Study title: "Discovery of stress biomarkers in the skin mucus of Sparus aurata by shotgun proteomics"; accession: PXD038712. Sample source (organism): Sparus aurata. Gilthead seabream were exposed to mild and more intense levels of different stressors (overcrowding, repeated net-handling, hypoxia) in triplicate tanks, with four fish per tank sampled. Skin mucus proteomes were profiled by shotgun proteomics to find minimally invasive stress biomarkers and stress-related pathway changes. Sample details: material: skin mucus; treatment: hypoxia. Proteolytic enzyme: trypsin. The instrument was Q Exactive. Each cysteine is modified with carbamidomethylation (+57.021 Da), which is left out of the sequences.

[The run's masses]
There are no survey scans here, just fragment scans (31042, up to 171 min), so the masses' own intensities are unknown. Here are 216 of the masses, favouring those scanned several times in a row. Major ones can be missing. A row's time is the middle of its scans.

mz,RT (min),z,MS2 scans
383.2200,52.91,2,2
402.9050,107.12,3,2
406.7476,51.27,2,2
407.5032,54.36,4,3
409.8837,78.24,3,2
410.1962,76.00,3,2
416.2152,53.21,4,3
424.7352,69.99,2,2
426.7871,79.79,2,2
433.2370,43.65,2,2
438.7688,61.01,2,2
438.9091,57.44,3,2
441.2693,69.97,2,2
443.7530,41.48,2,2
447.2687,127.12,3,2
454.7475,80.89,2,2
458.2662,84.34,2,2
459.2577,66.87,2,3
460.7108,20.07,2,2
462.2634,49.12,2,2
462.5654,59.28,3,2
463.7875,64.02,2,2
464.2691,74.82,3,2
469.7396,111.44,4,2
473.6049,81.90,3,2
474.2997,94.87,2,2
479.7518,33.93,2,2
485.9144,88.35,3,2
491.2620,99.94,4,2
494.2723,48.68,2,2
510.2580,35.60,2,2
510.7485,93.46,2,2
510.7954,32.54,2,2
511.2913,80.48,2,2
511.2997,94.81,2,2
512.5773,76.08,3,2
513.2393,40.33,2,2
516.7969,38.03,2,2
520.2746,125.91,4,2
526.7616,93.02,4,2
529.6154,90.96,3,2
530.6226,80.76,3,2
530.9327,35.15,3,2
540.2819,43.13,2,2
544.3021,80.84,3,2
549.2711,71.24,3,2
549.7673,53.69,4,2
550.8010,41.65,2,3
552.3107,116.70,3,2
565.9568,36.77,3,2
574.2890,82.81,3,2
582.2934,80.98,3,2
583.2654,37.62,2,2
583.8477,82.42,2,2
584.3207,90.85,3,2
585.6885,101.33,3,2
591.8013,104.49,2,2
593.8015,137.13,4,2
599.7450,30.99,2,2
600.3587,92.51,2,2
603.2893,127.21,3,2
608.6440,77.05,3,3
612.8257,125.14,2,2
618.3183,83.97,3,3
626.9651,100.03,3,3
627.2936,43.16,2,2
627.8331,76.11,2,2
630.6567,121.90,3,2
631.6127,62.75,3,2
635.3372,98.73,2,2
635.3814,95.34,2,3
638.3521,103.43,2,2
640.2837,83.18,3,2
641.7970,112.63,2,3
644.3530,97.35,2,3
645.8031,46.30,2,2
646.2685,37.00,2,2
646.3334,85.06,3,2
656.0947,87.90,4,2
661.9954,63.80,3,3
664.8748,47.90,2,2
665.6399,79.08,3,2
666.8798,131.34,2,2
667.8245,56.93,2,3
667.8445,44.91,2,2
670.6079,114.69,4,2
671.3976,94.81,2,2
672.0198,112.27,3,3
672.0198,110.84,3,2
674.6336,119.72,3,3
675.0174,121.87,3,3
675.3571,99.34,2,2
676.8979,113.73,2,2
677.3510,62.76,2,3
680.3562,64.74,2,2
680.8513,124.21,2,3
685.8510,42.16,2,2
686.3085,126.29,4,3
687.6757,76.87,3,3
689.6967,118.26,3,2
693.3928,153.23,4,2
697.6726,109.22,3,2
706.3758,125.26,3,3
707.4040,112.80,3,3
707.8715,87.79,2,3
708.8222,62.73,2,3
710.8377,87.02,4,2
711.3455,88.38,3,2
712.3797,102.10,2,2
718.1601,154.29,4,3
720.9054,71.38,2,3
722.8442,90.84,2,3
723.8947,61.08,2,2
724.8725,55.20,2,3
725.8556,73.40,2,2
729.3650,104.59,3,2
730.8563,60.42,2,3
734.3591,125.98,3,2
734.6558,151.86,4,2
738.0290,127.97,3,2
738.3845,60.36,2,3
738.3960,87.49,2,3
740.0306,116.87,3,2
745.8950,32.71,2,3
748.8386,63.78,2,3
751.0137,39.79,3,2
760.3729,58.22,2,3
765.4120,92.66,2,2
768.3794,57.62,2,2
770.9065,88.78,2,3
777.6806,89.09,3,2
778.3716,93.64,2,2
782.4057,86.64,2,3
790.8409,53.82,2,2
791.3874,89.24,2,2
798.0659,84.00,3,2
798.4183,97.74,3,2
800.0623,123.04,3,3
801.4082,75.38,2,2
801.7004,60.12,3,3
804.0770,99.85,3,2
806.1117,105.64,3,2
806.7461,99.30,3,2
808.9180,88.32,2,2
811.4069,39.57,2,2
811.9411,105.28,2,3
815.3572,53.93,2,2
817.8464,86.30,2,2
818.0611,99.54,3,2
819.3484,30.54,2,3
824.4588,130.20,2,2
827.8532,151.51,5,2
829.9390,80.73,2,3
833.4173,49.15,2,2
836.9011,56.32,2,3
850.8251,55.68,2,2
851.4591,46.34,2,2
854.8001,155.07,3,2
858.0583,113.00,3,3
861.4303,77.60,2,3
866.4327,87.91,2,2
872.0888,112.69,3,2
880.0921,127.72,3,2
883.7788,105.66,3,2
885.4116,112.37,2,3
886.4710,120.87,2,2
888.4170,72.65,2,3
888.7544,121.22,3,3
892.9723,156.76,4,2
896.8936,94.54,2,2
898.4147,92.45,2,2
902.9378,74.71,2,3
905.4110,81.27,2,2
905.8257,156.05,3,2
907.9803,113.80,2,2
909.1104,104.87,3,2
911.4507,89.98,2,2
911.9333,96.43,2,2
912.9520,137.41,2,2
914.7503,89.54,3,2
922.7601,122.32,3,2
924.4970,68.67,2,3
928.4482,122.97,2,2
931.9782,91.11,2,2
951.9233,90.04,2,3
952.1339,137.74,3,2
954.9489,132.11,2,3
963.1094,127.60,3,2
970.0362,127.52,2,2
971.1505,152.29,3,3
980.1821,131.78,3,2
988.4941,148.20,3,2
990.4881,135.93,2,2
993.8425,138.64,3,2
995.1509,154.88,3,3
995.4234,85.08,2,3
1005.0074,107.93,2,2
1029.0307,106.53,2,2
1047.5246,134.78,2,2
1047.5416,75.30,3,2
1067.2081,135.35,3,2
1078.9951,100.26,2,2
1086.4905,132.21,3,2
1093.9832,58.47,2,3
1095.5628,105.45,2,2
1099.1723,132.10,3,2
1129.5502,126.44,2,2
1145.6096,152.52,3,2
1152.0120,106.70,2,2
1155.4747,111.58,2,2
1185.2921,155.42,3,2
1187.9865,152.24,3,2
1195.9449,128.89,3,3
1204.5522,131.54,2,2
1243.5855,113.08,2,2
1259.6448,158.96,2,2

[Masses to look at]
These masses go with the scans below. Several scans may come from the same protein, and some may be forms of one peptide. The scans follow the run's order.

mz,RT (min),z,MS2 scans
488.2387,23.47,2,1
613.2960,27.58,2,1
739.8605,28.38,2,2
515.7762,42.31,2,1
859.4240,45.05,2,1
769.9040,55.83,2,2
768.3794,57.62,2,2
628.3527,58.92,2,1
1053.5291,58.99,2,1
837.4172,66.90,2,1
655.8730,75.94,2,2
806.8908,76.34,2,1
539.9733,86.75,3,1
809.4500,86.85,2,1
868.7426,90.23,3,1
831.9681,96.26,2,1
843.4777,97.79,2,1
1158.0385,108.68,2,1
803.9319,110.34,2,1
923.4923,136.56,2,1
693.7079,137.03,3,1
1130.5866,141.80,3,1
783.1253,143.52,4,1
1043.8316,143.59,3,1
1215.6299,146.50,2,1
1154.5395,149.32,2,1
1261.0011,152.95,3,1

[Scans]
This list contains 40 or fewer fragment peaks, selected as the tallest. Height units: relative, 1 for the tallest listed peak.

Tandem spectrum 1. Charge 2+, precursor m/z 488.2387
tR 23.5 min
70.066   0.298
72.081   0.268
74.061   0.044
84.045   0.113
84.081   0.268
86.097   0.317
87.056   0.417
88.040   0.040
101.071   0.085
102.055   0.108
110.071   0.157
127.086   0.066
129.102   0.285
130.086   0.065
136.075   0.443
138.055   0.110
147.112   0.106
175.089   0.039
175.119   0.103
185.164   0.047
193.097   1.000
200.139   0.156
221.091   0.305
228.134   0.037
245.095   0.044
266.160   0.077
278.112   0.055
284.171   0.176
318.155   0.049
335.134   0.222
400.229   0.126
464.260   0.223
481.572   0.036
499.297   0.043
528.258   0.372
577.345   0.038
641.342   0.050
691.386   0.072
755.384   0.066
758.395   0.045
Proposed peptides:
1) GYNLPM[+15.9949]HK, almost certain
From: Ribosomal protein L4 (RPL4, A0A671VF19)
What each peak is: P immonium at 70.066; K-NH3 immonium at 84.081; L/I immonium at 86.097; N immonium at 87.056; H immonium at 110.071; y1-H2O at 129.102; y1-NH3 at 130.086; Y immonium at 136.075; y1 at 147.112; a2 at 193.097; int(NL-CO) at 200.139; b2 at 221.091; int(NL) at 228.134; int(PM[+15.9949]) at 245.095; y2-H2O at 266.160; int(YN) at 278.112; y2 at 284.171; b3 at 335.134; y4-CH4SO at 464.260; y4 at 528.258; y5-CH4SO at 577.345; y5 at 641.342; y6-CH4SO at 691.386; y6 at 755.384

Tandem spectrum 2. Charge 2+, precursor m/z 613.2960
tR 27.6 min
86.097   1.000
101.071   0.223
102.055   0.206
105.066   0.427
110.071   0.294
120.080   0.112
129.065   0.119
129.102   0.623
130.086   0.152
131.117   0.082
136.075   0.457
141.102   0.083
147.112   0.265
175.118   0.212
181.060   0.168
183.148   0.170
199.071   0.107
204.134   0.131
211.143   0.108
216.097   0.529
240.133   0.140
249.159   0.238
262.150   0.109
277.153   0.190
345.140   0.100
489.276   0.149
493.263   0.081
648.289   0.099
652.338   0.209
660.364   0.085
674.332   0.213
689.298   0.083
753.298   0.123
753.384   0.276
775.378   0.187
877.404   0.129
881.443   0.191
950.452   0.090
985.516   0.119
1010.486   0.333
Proposed peptides:
1) SQEQTYNLSR, almost certain
From: Syntaxin binding protein 3 (STXBP3, A0A671TQL4)
What each peak is: L/I immonium at 86.097; Q immonium at 101.071; E immonium at 102.055; Y immonium at 136.075; y1 at 175.118; b2-NH3 at 199.071; b2 at 216.097; y2 at 262.150; b3 at 345.140; y4 at 489.276; y5 at 652.338; y6 at 753.384; y7 at 881.443; y8 at 1010.486

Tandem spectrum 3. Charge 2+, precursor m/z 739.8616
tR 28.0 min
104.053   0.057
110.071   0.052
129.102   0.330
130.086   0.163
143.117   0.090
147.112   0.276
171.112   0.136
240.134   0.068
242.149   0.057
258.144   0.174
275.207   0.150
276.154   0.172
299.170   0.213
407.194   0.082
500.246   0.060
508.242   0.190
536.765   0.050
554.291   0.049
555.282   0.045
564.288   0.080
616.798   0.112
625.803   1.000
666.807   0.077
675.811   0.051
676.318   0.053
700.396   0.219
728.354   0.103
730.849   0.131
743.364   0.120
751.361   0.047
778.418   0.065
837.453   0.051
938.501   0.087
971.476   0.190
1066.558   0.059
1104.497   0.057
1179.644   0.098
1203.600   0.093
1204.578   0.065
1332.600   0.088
Proposed peptides:
1) LDLRDDKDTMEK, almost certain
From: small monomeric GTPase (RAC1, A0A671XWJ7)
What each peak is: M immonium at 104.053; y1-H2O at 129.102; y1-NH3 at 130.086; y1 at 147.112; y2-H2O at 258.144; y2 at 276.154; y3 at 407.194; int(DLRD) at 500.246; y4 at 508.242; b9^2 at 536.765; y10-H2O^2 at 616.798; y10^2 at 625.803; b11^2 at 666.807; b6 at 728.354; prec-H2O^2 at 730.849; y6 at 751.361; b8 at 971.476; b11 at 1332.600
Further peaks fit a co-eluting peptide: GLQLQTHPNVDKK, 2+, precursor 739.41. Ions: b2 at 171.112; y2 at 275.207; b3 at 299.170; y6 at 700.396; b7 at 778.418; y7 at 837.453; y8 at 938.501; y9 at 1066.558; y10 at 1179.644; b11 at 1203.600

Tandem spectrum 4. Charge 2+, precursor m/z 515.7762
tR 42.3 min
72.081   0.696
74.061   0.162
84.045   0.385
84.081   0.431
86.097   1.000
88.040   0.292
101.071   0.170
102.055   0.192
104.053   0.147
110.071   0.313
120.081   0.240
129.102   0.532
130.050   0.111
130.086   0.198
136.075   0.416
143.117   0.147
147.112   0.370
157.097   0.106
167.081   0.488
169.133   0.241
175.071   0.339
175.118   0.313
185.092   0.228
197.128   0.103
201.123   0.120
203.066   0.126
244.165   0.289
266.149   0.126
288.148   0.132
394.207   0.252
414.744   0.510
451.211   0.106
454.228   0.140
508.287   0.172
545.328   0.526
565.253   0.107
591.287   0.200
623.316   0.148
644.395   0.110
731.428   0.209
Proposed peptides:
1) DSPSVPTSIK, almost certain
From: Insulin-degrading enzyme (IDE, A0A671UB15)
What each peak is: V immonium at 72.081; T immonium at 74.061; K-NH3 immonium at 84.081; L/I immonium at 86.097; a1 at 88.040; y1-H2O at 129.102; y1-NH3 at 130.086; y1 at 147.112; int(SP-CO) at 157.097; int(SP-H2O) at 167.081; int(VP-CO) at 169.133; a2 at 175.071; int(SP) at 185.092; int(VP) at 197.128; int(SI) at 201.123; b2 at 203.066; y8^2 at 414.744; y5 at 545.328; y6 at 644.395; y7 at 731.428

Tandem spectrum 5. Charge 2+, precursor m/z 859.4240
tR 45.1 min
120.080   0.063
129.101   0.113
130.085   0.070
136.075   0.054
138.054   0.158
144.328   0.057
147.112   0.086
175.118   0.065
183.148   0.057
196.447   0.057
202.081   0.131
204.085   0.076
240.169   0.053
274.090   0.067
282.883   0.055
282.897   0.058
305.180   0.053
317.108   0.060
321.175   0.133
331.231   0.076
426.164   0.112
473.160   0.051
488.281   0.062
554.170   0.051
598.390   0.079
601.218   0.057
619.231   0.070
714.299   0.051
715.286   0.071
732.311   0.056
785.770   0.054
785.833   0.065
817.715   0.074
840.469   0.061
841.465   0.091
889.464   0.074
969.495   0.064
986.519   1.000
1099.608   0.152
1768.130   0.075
Proposed peptides:
1) NSDSSQLPSSNLNQVK, highly likely
From: Protein kinase C (PRKCA, A0A671UE76)
What each peak is: y1-H2O at 129.101; y1-NH3 at 130.085; y1 at 147.112; b2 at 202.081; b3 at 317.108; b5-H2O at 473.160; y4 at 488.281; b6-H2O at 601.218; b6 at 619.231; b7-H2O at 714.299; b7-NH3 at 715.286; b7 at 732.311; y8 at 889.464; y9-NH3 at 969.495; y9 at 986.519; y10 at 1099.608

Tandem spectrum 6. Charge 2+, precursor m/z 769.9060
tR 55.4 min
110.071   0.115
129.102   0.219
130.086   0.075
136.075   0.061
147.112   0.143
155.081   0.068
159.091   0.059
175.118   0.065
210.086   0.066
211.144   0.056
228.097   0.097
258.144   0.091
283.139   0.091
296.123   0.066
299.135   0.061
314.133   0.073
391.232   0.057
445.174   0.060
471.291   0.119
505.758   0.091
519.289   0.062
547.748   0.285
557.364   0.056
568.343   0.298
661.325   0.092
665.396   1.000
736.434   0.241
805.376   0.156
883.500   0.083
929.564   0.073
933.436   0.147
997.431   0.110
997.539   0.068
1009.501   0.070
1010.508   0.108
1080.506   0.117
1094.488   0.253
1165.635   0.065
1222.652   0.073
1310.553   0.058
Proposed peptides: no confident match

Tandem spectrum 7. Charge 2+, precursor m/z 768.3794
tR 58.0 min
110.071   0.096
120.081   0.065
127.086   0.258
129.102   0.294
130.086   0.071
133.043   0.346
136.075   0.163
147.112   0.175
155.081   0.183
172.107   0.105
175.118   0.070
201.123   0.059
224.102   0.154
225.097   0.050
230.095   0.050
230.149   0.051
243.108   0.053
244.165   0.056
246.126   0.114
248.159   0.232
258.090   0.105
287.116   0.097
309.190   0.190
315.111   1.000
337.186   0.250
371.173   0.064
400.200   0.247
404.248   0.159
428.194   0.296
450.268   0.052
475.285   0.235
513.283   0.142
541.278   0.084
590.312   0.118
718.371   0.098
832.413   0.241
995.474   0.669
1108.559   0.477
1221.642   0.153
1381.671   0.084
Proposed peptides:
1) GPCIIYNQDAGVTK, almost certain
From: Ribosomal protein L4 (RPL4, A0A671VF19)
What each peak is: a2 at 127.086; y1-H2O at 129.102; y1-NH3 at 130.086; C(cam) immonium at 133.043; Y immonium at 136.075; y1 at 147.112; b2 at 155.081; int(VT) at 201.123; int(PC-CO) at 230.095; y2-H2O at 230.149; int(NQ) at 243.108; y2 at 248.159; int(PC) at 258.090; a3 at 287.116; b3 at 315.111; int(PCI) at 371.173; a4 at 400.200; y4 at 404.248; b4 at 428.194; y5 at 475.285; a5 at 513.283; b5 at 541.278; y6 at 590.312; y7 at 718.371; y8 at 832.413; y9 at 995.474; y10 at 1108.559; y11 at 1221.642; y12 at 1381.671

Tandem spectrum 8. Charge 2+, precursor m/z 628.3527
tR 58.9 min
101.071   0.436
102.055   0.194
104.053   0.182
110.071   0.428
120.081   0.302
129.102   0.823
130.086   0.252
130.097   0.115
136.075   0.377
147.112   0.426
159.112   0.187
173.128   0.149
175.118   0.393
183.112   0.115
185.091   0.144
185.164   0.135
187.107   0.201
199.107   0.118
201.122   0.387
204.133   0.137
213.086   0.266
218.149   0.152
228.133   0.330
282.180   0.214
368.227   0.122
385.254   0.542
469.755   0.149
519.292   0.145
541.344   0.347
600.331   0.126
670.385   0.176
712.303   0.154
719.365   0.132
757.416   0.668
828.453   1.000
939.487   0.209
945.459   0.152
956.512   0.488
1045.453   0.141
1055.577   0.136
Proposed peptides:
1) LSVQASEGVPIR, almost certain
From: phosphatidylinositol-3,4,5-trisphosphate 5-phosphatase (INPP5D, A0A671UQ55)
What each peak is: Q immonium at 101.071; E immonium at 102.055; int(SV-CO) at 159.112; a2 at 173.128; y1 at 175.118; b2-H2O at 183.112; int(SV) at 187.107; b2 at 201.122; int(VQ) at 228.133; b3-H2O at 282.180; y3-NH3 at 368.227; y3 at 385.254; y9-H2O^2 at 469.755; y10-H2O^2 at 519.292; y5 at 541.344; y6 at 670.385; y7 at 757.416; y8 at 828.453; y9-NH3 at 939.487; y9 at 956.512; y10 at 1055.577

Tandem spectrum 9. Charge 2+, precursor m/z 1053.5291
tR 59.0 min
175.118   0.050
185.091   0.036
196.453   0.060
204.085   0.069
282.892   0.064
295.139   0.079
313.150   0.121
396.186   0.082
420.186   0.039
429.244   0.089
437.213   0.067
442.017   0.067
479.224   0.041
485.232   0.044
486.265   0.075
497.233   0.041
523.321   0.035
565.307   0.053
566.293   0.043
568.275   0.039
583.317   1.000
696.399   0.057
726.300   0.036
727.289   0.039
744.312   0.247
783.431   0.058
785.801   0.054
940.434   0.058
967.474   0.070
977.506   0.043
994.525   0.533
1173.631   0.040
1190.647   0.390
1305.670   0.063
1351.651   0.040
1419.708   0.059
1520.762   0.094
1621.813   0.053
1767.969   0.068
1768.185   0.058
Proposed peptides:
1) ATPSQTTNDPVPNSLPGPNAK, almost certain
From: Mucin-5AC-like (LOC115574765, A0A671YMJ9)
What each peak is: int(PS) at 185.091; int(PSQ-H2O) at 295.139; int(PSQ) at 313.150; y4 at 429.244; int(PGPNA) at 437.213; b5 at 485.232; y5 at 486.265; y6-NH3 at 566.293; y6 at 583.317; y7 at 696.399; y8 at 783.431; y19^2 at 967.474; y10-NH3 at 977.506; y10 at 994.525; y12 at 1190.647; y13 at 1305.670; y14 at 1419.708; y15 at 1520.762; y16 at 1621.813

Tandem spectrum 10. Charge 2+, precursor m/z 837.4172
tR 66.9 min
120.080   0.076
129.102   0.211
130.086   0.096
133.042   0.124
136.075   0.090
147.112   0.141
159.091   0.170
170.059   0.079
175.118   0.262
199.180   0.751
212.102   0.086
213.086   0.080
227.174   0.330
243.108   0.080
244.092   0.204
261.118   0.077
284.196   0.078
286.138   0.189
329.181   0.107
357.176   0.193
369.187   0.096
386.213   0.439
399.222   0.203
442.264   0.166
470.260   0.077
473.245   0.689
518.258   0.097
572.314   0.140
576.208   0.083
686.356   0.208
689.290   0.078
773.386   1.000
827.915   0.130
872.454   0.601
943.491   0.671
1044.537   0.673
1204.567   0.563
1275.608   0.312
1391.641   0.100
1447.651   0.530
Proposed peptides:
1) LLGDACTAVSNVSPNR, almost certain
From: SKI3 subunit of superkiller complex (SKIC3, A0A671Y6Z5)
What each peak is: C(cam) immonium at 133.042; y1 at 175.118; a2 at 199.180; int(PN) at 212.102; b2 at 227.174; int(GDA) at 244.092; b3 at 284.196; int(LGD) at 286.138; int(LGDA) at 357.176; y3-NH3 at 369.187; y3 at 386.213; b4 at 399.222; a5 at 442.264; b5 at 470.260; y4 at 473.245; y5 at 572.314; y6 at 686.356; y7 at 773.386; y8 at 872.454; y9 at 943.491; y10 at 1044.537; y11 at 1204.567; y12 at 1275.608; y14 at 1447.651

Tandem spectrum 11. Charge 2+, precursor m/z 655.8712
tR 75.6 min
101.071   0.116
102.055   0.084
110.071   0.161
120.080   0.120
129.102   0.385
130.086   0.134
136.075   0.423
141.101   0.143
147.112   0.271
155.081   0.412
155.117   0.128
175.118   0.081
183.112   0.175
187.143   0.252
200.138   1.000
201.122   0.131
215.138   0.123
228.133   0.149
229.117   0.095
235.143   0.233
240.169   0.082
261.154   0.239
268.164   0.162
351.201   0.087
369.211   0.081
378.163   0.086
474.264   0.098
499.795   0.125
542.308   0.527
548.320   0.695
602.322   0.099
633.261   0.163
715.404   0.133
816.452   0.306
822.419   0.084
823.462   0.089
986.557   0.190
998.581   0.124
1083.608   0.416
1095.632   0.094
Proposed peptides:
1) NIPGITLQNVNK, highly likely
From: Ribosomal protein L4 (RPL4, A0A671VF19)
What each peak is: Q immonium at 101.071; y1-H2O at 129.102; y1-NH3 at 130.086; y1 at 147.112; int(PG) at 155.081; int(IT-CO) at 187.143; a2 at 200.138; int(IT) at 215.138; b2 at 228.133; y2 at 261.154; int(IPG) at 268.164; int(PGIT) at 369.211; y4 at 474.264; y10^2 at 542.308; y5 at 602.322; y6 at 715.404; y7 at 816.452; y9 at 986.557; y10 at 1083.608

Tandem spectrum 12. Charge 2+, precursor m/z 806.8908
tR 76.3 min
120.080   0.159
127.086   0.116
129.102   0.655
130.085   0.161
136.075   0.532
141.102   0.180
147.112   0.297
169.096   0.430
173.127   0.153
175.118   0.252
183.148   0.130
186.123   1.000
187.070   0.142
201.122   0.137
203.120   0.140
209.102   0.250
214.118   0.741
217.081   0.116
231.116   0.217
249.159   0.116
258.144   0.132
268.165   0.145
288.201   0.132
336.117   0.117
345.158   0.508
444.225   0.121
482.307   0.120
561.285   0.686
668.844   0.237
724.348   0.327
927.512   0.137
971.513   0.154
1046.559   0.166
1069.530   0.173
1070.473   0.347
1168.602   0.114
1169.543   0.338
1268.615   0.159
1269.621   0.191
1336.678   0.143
Proposed peptides:
1) NVMVVSCVYPTSEK, almost certain
From: Protein phosphatase 4, regulatory subunit 2a (LOC115585142, A0A671U4F3)
What each peak is: y1-H2O at 129.102; y1-NH3 at 130.085; Y immonium at 136.075; y1 at 147.112; a2 at 186.123; int(VM-CO) at 203.120; b2 at 214.118; int(SE) at 217.081; int(VM) at 231.116; y2-H2O at 258.144; b3 at 345.158; b4 at 444.225; y5 at 561.285; y6 at 724.348; y9 at 1070.473; y10 at 1169.543; y11 at 1268.615; y11 M+1 at 1269.621

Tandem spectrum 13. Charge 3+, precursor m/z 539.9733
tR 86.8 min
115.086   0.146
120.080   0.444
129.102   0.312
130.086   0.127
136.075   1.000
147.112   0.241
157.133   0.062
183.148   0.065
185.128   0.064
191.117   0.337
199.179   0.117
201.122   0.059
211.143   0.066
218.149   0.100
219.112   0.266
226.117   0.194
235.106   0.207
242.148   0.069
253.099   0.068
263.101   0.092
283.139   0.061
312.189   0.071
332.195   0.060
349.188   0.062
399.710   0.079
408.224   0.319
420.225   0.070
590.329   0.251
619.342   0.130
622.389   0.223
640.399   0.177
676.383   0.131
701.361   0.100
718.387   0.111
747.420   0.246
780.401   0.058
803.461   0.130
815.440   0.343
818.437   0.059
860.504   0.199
Proposed peptides:
1) KLSPITYPQGLAMAK, almost certain
From: small monomeric GTPase (RAC1, A0A671XWJ7)
What each peak is: y1-H2O at 129.102; y1-NH3 at 130.086; Y immonium at 136.075; y1 at 147.112; int(LA-CO) at 157.133; int(PI-CO) at 183.148; int(LA) at 185.128; y2-NH3 at 201.122; int(PI) at 211.143; y2 at 218.149; int(PQ) at 226.117; int(GLA) at 242.148; int(PQG) at 283.139; b3-NH3 at 312.189; y3 at 349.188; y8-NH3^2 at 399.710; y8^2 at 408.224; y4 at 420.225; y6 at 590.329; b6-H2O at 622.389; b6 at 640.399; y7-NH3 at 701.361; y7 at 718.387; b7 at 803.461; y8 at 815.440

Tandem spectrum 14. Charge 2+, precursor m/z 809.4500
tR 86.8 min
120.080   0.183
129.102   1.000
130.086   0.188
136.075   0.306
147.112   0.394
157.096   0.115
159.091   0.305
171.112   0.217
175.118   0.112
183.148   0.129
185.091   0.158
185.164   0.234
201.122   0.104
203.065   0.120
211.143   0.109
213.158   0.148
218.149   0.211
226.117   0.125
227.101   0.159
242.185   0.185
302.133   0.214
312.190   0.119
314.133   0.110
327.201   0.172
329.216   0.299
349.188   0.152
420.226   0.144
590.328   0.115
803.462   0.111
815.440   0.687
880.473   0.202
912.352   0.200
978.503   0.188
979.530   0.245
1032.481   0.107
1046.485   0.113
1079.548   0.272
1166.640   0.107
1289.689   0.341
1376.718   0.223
Same neutral mass as scan 13, in a different charge state and at about the same time. The peaks in common include that scan's b7, y1, y2, y3, y4, y6 and y8.
Proposed peptides:
1) KLSPITYPQGLAMAK, highly likely
From: small monomeric GTPase (RAC1, A0A671XWJ7)
What each peak is: y1-H2O at 129.102; y1-NH3 at 130.086; Y immonium at 136.075; y1 at 147.112; int(SP-CO) at 157.096; int(GL) at 171.112; int(PI-CO) at 183.148; int(SP) at 185.091; y2-NH3 at 201.122; int(PI) at 211.143; y2 at 218.149; int(PQ) at 226.117; b2 at 242.185; b3-NH3 at 312.190; b3 at 329.216; y3 at 349.188; y4 at 420.226; y6 at 590.328; b7 at 803.462; y8 at 815.440; y9 at 978.503; y10 at 1079.548; y12 at 1289.689; y13 at 1376.718

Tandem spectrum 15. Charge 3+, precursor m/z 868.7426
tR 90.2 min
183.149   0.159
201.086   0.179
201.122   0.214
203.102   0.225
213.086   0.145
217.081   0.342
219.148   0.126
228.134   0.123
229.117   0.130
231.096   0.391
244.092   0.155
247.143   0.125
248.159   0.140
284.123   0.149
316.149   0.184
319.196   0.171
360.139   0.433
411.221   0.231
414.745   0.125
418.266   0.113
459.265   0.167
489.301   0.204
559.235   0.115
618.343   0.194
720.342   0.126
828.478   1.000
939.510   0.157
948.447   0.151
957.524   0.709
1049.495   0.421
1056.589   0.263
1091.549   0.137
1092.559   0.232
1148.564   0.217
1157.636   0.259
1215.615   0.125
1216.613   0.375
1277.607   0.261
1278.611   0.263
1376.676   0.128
Proposed peptides:
1) TDVQDNEQTSEAETVEPIEAVATK, almost certain
From: LRR binding FLII interacting protein 1 (LRRFIP1, A0A671VB21)
What each peak is: int(EA) at 201.086; y4-NH3^2 at 201.122; int(ET-CO) at 203.102; int(ET-H2O) at 213.086; b2 at 217.081; int(VQ) at 228.134; int(VE) at 229.117; int(ET) at 231.096; int(QD) at 244.092; y2 at 248.159; b3 at 316.149; y3 at 319.196; int(PIEA) at 411.221; y8^2 at 414.745; y4 at 418.266; y5 at 489.301; b5 at 559.235; y6 at 618.343; y8 at 828.478; y9-H2O at 939.510; y9 at 957.524; y10 at 1056.589; y11 at 1157.636

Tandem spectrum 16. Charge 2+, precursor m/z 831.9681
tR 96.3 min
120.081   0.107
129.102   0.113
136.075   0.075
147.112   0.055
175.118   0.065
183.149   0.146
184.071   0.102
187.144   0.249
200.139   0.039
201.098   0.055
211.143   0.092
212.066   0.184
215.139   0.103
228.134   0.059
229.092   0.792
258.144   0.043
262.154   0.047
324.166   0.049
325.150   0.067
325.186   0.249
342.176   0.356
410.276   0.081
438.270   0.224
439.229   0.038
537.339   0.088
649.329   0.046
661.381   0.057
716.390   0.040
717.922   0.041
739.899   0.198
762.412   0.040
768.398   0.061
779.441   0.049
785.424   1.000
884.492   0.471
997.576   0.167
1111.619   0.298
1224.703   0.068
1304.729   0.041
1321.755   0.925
Proposed peptides:
1) NNLPINIVPNTAVQR, almost certain
From: Complement component 5 (c5, A0A671TKG8)
What each peak is: y1 at 175.118; int(LP-CO) at 183.149; int(NL-CO) at 200.139; a2 at 201.098; int(LP) at 211.143; b2-NH3 at 212.066; int(NL) at 228.134; b2 at 229.092; b3-H2O at 324.166; b3-NH3 at 325.150; int(NLP) at 325.186; b3 at 342.176; int(NLPI) at 438.270; b4 at 439.229; int(PINIV) at 537.339; b6-NH3 at 649.329; y12^2 at 661.381; y13^2 at 717.922; b7-NH3 at 762.412; y7-NH3 at 768.398; b7 at 779.441; y7 at 785.424; y8 at 884.492; y9 at 997.576; y10 at 1111.619; y11 at 1224.703; y12-NH3 at 1304.729; y12 at 1321.755

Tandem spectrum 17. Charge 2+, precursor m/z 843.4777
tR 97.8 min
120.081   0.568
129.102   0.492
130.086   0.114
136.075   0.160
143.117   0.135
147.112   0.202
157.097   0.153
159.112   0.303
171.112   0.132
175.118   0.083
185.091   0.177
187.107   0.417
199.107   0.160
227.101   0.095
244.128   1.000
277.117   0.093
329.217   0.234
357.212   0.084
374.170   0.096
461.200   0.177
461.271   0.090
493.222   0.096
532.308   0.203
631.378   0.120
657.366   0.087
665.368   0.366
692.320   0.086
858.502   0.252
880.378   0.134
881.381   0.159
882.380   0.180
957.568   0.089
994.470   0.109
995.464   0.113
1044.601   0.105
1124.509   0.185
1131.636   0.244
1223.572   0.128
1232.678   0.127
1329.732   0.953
Proposed peptides:
1) SVGLPTSSVNLVAGTGVK, almost certain
From: Bactericidal permeability-increasing protein (LOC115583869, A0A671Z349)
What each peak is: y1-H2O at 129.102; y1-NH3 at 130.086; int(GL-CO) at 143.117; y1 at 147.112; int(VG) at 157.097; a2 at 159.112; int(GL) at 171.112; b2 at 187.107; int(PT) at 199.107; b3 at 244.128; a4 at 329.217; b4 at 357.212; y5 at 461.271; y6 at 532.308; y7 at 631.378; y14^2 at 665.368; y9 at 858.502; y10 at 957.568; y11 at 1044.601; y12 at 1131.636; y13 at 1232.678; y14 at 1329.732

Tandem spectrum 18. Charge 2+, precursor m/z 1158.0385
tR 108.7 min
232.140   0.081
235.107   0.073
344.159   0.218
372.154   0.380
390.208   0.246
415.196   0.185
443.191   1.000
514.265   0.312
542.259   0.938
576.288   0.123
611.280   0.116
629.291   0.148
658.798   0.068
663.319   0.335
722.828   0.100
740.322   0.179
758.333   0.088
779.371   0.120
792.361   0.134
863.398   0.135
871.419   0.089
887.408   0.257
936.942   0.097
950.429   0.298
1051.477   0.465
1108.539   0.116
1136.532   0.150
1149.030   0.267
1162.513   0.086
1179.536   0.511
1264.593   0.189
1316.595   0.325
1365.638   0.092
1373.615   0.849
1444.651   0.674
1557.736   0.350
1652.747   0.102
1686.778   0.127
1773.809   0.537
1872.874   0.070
Proposed peptides:
1) [-17.0265]-QPYAVSELAGHQTSAESWGTGR, almost certain
From: Ribosomal protein L4 (RPL4, A0A671VF19)
What each peak is: y2 at 232.140; int(YA) at 235.107; a3 at 344.159; b3 at 372.154; y4 at 390.208; a4 at 415.196; b4 at 443.191; a5 at 514.265; b5 at 542.259; y5 at 576.288; b6-H2O at 611.280; b6 at 629.291; y12^2 at 658.798; y6 at 663.319; y14^2 at 722.828; b7-H2O at 740.322; b7 at 758.333; y15^2 at 779.371; y7 at 792.361; y8 at 863.398; b8 at 871.419; y17^2 at 887.408; y18^2 at 936.942; y9 at 950.429; y10 at 1051.477; a11 at 1108.539; b11 at 1136.532; prec-H2O^2 at 1149.030; y11-NH3 at 1162.513; y11 at 1179.536; b12 at 1264.593; y12 at 1316.595; b13 at 1365.638; y13 at 1373.615; y14 at 1444.651; y15 at 1557.736; b16 at 1652.747; y16 at 1686.778; y17 at 1773.809; y18 at 1872.874

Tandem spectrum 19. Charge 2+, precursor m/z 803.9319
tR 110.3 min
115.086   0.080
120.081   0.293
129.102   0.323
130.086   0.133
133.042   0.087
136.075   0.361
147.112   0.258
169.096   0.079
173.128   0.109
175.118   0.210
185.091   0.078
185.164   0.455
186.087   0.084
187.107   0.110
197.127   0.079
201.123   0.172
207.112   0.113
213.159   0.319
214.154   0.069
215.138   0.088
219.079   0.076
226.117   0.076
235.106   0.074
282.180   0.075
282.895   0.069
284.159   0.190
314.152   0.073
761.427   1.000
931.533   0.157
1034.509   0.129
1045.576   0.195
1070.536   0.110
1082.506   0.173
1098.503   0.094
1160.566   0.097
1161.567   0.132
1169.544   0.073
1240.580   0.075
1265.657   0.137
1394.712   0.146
Proposed peptides:
1) IVEGYNGIPFTIQR, highly likely
From: Protein phosphatase 4, regulatory subunit 2a (LOC115585142, A0A671U4F3)
What each peak is: F immonium at 120.081; Y immonium at 136.075; y1 at 175.118; a2 at 185.164; int(TI-H2O) at 197.127; b2 at 213.159; int(TI) at 215.138; y6 at 761.427; y8 at 931.533; y9 at 1045.576; y11 at 1265.657; y12 at 1394.712

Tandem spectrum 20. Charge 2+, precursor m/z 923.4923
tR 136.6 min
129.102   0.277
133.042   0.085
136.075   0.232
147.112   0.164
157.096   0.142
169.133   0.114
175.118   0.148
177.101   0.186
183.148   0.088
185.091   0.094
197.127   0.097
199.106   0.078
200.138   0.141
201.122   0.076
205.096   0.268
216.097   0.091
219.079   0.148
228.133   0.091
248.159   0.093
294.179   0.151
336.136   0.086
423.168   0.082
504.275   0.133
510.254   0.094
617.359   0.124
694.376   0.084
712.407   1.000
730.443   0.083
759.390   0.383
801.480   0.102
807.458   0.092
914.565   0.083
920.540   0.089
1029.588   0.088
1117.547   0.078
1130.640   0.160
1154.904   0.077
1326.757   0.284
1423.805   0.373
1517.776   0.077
Proposed peptides:
1) GFMSPPVTDIALLQQTK, almost certain
From: Oxygen-dependent coproporphyrinogen-III oxidase, mitochondrial (CPOX, A0A671YYS3)
What each peak is: y1-H2O at 129.102; y1 at 147.112; int(SP-CO) at 157.096; int(PV-CO) at 169.133; a2 at 177.101; int(SP) at 185.091; int(PV) at 197.127; int(VT) at 201.122; b2 at 205.096; int(MS) at 219.079; y2 at 248.159; int(PPV) at 294.179; b3 at 336.136; b4 at 423.168; y4 at 504.275; int(PPVTD) at 510.254; y5 at 617.359; y13^2 at 712.407; y6 at 730.443; y7 at 801.480; y8 at 914.565; y9 at 1029.588; y10 at 1130.640; y12 at 1326.757; y13 at 1423.805

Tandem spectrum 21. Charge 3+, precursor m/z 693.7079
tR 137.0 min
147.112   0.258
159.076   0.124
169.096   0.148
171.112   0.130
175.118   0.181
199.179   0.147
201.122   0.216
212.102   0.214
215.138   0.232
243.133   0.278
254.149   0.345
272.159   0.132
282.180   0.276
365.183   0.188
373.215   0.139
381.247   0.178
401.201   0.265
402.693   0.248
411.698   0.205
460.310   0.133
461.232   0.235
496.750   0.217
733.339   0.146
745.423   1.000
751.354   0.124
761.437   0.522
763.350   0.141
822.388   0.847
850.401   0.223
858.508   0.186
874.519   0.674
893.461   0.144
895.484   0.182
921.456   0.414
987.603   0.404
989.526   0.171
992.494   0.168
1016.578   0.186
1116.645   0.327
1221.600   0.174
Proposed peptides:
1) RYAICSAVAASAIPALVMSK, highly likely
From: Ribosomal protein L4 (RPL4, A0A671VF19)
What each peak is: y1 at 147.112; int(SA) at 159.076; int(PA) at 169.096; int(AV) at 171.112; int(SAI-H2O) at 254.149; int(SAI) at 272.159; int(AIP) at 282.180; y3 at 365.183; y7^2 at 373.215; int(PALV) at 381.247; b7-H2O^2 at 402.693; b7^2 at 411.698; b8^2 at 461.232; b9^2 at 496.750; b6-H2O at 733.339; y7 at 745.423; b6 at 751.354; b7 at 822.388; y8 at 858.508; a8 at 893.461; b8 at 921.456; b9 at 992.494; y10 at 1016.578; b12 at 1221.600

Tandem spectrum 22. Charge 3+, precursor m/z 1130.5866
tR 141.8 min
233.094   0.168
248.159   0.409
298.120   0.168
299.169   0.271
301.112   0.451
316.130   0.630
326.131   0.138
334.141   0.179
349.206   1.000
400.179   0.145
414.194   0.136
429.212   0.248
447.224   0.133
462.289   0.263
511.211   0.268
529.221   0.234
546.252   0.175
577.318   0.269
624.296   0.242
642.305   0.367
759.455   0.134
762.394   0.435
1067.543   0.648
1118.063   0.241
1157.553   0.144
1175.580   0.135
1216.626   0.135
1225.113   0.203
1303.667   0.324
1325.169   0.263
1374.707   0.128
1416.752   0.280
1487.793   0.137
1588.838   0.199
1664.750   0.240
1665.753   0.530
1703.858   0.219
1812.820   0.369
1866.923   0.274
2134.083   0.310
Proposed peptides:
1) EVDGQLVTVVDTPGLYDTALSNDEVKEELLK, highly likely
From: Uncharacterized LOC115582431 (LOC115582431, A0A671USS1)
What each peak is: int(GQL) at 299.169; int(DGQ) at 301.112; b3-H2O at 326.131; int(VDGQ) at 400.179; int(DGQL) at 414.194; b5-H2O at 511.211; b5 at 529.221; int(PGLYD) at 546.252; b6-H2O at 624.296; b6 at 642.305; y6 at 759.455; y19^2 at 1067.543; y20^2 at 1118.063; y21^2 at 1175.580; y10 at 1216.626; y22^2 at 1225.113; y11 at 1303.667; y24^2 at 1325.169; y25^2 at 1374.707; y12 at 1416.752; y13 at 1487.793; y14 at 1588.838; y15 at 1703.858; y16 at 1866.923; y19 at 2134.083

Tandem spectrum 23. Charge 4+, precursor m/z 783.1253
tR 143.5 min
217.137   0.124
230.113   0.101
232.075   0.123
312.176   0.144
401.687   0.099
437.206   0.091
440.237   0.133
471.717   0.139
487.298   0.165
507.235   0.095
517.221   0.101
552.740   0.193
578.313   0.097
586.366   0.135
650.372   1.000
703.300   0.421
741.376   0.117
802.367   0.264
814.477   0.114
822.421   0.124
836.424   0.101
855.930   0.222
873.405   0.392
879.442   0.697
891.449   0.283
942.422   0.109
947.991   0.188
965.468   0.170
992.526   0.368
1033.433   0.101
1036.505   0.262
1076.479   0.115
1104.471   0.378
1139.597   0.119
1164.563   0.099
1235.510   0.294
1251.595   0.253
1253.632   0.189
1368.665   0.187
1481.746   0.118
Proposed peptides:
1) SSRDEQVACAMLATQLDNFLGGDPIQHR, almost certain
From: Macrophage-capping protein (CAPG, A0A671VU84)
What each peak is: int(TQ) at 230.113; int(AC) at 232.075; y2 at 312.176; b7^2 at 401.687; b8^2 at 437.206; y3 at 440.237; b9^2 at 517.221; b10^2 at 552.740; y5 at 650.372; b6 at 703.300; y13^2 at 741.376; b7 at 802.367; y7 at 822.421; y15^2 at 855.930; b8 at 873.405; y8 at 879.442; y16^2 at 891.449; y17^2 at 947.991; y9 at 992.526; b9 at 1033.433; a10 at 1076.479; b10 at 1104.471; y10 at 1139.597; y21^2 at 1164.563; b11 at 1235.510; y11 at 1253.632; y12 at 1368.665; y13 at 1481.746

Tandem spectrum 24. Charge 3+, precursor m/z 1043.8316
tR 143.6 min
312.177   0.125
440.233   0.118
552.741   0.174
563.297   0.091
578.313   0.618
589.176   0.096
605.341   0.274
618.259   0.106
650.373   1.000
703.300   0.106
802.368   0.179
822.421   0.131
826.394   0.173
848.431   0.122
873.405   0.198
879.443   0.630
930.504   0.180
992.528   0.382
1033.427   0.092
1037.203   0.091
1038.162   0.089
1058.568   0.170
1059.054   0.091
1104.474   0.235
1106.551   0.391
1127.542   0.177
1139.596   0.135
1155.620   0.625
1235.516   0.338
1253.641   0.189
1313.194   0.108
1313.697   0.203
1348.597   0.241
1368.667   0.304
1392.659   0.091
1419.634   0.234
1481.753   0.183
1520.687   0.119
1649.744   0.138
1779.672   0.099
The same neutral mass as scan 23, in a different charge state and at about the same time. Shared peaks include that scan's y5, y7, y8, y9, y10, y11, y12 and y13.
Proposed peptides:
1) SSRDEQVACAMLATQLDNFLGGDPIQHR, almost certain
From: Macrophage-capping protein (CAPG, A0A671VU84)
What each peak is: y2 at 312.177; y3 at 440.233; b10^2 at 552.741; b11^2 at 618.259; y5 at 650.373; b6 at 703.300; b7 at 802.368; y7 at 822.421; b8 at 873.405; y8 at 879.443; y9 at 992.528; b9 at 1033.427; prec-NH3^3 at 1038.162; b10 at 1104.474; y10 at 1139.596; b11 at 1235.516; y11 at 1253.641; b12 at 1348.597; y12 at 1368.667; b13 at 1419.634; y13 at 1481.753; b14 at 1520.687
Further peaks fit a co-eluting peptide: AYYNLLNQVAPKGDEEGIPPIAVDMSGLR, 3+, precursor 1044.20. Ions: y5 at 563.297; y8 at 848.431; y10 at 1058.568; y11 at 1155.620

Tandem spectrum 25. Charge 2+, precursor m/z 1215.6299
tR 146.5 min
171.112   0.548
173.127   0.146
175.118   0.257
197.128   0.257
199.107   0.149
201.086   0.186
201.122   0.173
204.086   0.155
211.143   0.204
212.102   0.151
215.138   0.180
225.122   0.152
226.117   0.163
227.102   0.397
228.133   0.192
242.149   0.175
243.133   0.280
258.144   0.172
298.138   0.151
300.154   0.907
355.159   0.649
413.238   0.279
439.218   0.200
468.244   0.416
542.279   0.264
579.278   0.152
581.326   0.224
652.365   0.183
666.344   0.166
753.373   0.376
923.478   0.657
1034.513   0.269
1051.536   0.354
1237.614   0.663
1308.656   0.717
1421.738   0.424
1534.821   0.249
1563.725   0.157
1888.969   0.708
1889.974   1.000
Proposed peptides:
1) AVELEPEQLLAWQGLSNLYEK, almost certain
From: SKI3 subunit of superkiller complex (SKIC3, A0A671Y6Z5)
What each peak is: b2 at 171.112; int(LS-CO) at 173.127; int(EP-CO) at 199.107; int(LS) at 201.122; int(EL-CO) at 215.138; int(EL-H2O) at 225.122; int(EP) at 227.102; int(NL) at 228.133; int(QL) at 242.149; int(EL) at 243.133; y2-H2O at 258.144; b3 at 300.154; int(PEQ) at 355.159; b4 at 413.238; y3 at 439.218; int(PEQL) at 468.244; b5 at 542.279; int(PEQLL) at 581.326; int(PEQLLA) at 652.365; y5 at 666.344; y6 at 753.373; y8 at 923.478; y9-NH3 at 1034.513; y9 at 1051.536; y10 at 1237.614; y11 at 1308.656; y12 at 1421.738; y13 at 1534.821; y16 at 1888.969; y16 M+1 at 1889.974

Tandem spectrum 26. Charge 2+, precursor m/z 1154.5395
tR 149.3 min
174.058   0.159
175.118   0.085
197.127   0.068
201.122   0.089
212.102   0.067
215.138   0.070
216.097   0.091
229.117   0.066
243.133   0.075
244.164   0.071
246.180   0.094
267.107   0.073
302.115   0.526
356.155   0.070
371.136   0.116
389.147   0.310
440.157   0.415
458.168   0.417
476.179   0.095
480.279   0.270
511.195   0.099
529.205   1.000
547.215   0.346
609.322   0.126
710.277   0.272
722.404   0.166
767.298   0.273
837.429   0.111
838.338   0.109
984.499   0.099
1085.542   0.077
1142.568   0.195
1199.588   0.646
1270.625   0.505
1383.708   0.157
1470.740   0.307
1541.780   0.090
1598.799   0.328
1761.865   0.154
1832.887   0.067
Proposed peptides:
1) [+42.0106]-MQSSAYGASLAGGTFDLESFVK, almost certain
From: Synaptogyrin (SYNGR2, A0A671YRT8)
What each peak is: b1 at 174.058; int(SL) at 201.122; int(LE-CO) at 215.138; int(QS) at 216.097; int(DL) at 229.117; int(LE) at 243.133; y2 at 246.180; b2 at 302.115; b3-H2O at 371.136; b3 at 389.147; b4-H2O at 458.168; b4 at 476.179; y4 at 480.279; b5-H2O at 529.205; b5 at 547.215; y5 at 609.322; b6 at 710.277; y6 at 722.404; b7 at 767.298; y7 at 837.429; b8 at 838.338; y8 at 984.499; y9 at 1085.542; y10 at 1142.568; y11 at 1199.588; y12 at 1270.625; y13 at 1383.708; y14 at 1470.740; y15 at 1541.780; y16 at 1598.799; y17 at 1761.865; y18 at 1832.887

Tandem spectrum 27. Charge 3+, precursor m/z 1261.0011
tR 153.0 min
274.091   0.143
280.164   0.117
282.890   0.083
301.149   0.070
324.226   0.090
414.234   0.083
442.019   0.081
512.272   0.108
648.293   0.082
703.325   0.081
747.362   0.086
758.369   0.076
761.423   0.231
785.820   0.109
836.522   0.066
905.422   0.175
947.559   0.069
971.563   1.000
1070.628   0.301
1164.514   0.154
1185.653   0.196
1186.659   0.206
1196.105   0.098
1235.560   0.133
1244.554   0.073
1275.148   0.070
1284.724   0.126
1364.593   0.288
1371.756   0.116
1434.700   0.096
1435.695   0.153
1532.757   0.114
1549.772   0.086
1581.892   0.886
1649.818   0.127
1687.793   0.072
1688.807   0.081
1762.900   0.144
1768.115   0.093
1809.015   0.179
Proposed peptides:
1) AVGMFNDGICVAEPLLVSVNLPLSVDVPLPYQVVR, highly likely
From: Complement component 5 (c5, A0A671TKG8)
What each peak is: int(SVN) at 301.149; int(PLL) at 324.226; int(SVNL) at 414.234; int(PLSVD) at 512.272; y6 at 761.423; b9 at 905.422; y8 at 971.563; y9 at 1070.628; b11 at 1164.514; y10 at 1185.653; y10 M+1 at 1186.659; b12 at 1235.560; y11 at 1284.724; b13 at 1364.593; y12 at 1371.756; y14 at 1581.892; b16 at 1687.793; b16 M+1 at 1688.807; y16 at 1809.015

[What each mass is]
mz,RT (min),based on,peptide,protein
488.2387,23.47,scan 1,GYNLPM[+15.9949]HK,RPL4
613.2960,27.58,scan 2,SQEQTYNLSR,STXBP3
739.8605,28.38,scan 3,LDLRDDKDTMEK,RAC1
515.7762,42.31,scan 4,DSPSVPTSIK,IDE
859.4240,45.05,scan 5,NSDSSQLPSSNLNQVK,PRKCA
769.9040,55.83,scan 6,unassigned,-
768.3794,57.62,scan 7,GPCIIYNQDAGVTK,RPL4
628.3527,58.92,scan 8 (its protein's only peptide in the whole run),LSVQASEGVPIR,INPP5D (rests on one peptide)
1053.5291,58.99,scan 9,ATPSQTTNDPVPNSLPGPNAK,Mucin-5AC-like (A0A671YMJ9)
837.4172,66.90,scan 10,LLGDACTAVSNVSPNR,SKIC3
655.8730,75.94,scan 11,NIPGITLQNVNK,RPL4
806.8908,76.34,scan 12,NVMVVSCVYPTSEK,"Protein phosphatase 4, regulatory subunit 2a (A0A671U4F3)"
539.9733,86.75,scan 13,KLSPITYPQGLAMAK,RAC1
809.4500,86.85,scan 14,KLSPITYPQGLAMAK,RAC1
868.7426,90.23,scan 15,TDVQDNEQTSEAETVEPIEAVATK,LRRFIP1
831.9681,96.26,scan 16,NNLPINIVPNTAVQR,Complement component 5 (A0A671TKG8)
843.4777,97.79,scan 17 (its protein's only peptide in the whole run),SVGLPTSSVNLVAGTGVK,Bactericidal permeability-increasing protein (A0A671Z349) (rests on one peptide)
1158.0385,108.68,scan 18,[-17.0265]-QPYAVSELAGHQTSAESWGTGR,RPL4
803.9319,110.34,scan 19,IVEGYNGIPFTIQR,"Protein phosphatase 4, regulatory subunit 2a (A0A671U4F3)"
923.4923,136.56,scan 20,GFMSPPVTDIALLQQTK,CPOX
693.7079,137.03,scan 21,RYAICSAVAASAIPALVMSK,RPL4
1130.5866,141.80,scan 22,EVDGQLVTVVDTPGLYDTALSNDEVKEELLK,Uncharacterized LOC115582431 (A0A671USS1)
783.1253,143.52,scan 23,SSRDEQVACAMLATQLDNFLGGDPIQHR,CAPG
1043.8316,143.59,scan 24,SSRDEQVACAMLATQLDNFLGGDPIQHR,CAPG
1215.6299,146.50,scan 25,AVELEPEQLLAWQGLSNLYEK,SKIC3
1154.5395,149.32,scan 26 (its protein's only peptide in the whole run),[+42.0106]-MQSSAYGASLAGGTFDLESFVK,SYNGR2 (rests on one peptide)
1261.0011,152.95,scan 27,AVGMFNDGICVAEPLLVSVNLPLSVDVPLPYQVVR,Complement component 5 (A0A671TKG8)

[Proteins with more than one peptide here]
- Scans 1, 7, 11, 18 and 21: 5 peptides of Ribosomal protein L4 (RPL4, A0A671VF19). These scans cover residues 50-71, 121-140, 206-219, 223-234 and 276-283 of its 376 residues.
- Scans 3, 13 and 14: 2 peptides of small monomeric GTPase (RAC1, A0A671XWJ7). These scans cover residues 122-133 and 138-152 of its 197 residues.
- Scans 10 and 25: 2 peptides of SKI3 subunit of superkiller complex (SKIC3, A0A671Y6Z5). These scans cover residues 66-86 and 714-729 of its 1570 residues.
- Scans 12 and 19: 2 peptides of Protein phosphatase 4, regulatory subunit 2a (LOC115585142, A0A671U4F3). These scans cover residues 90-103 and 128-141 of its 419 residues.
- Scans 16 and 27: 2 peptides of Complement component 5 (c5, A0A671TKG8). These scans cover residues 804-838 and 966-980 of its 1691 residues.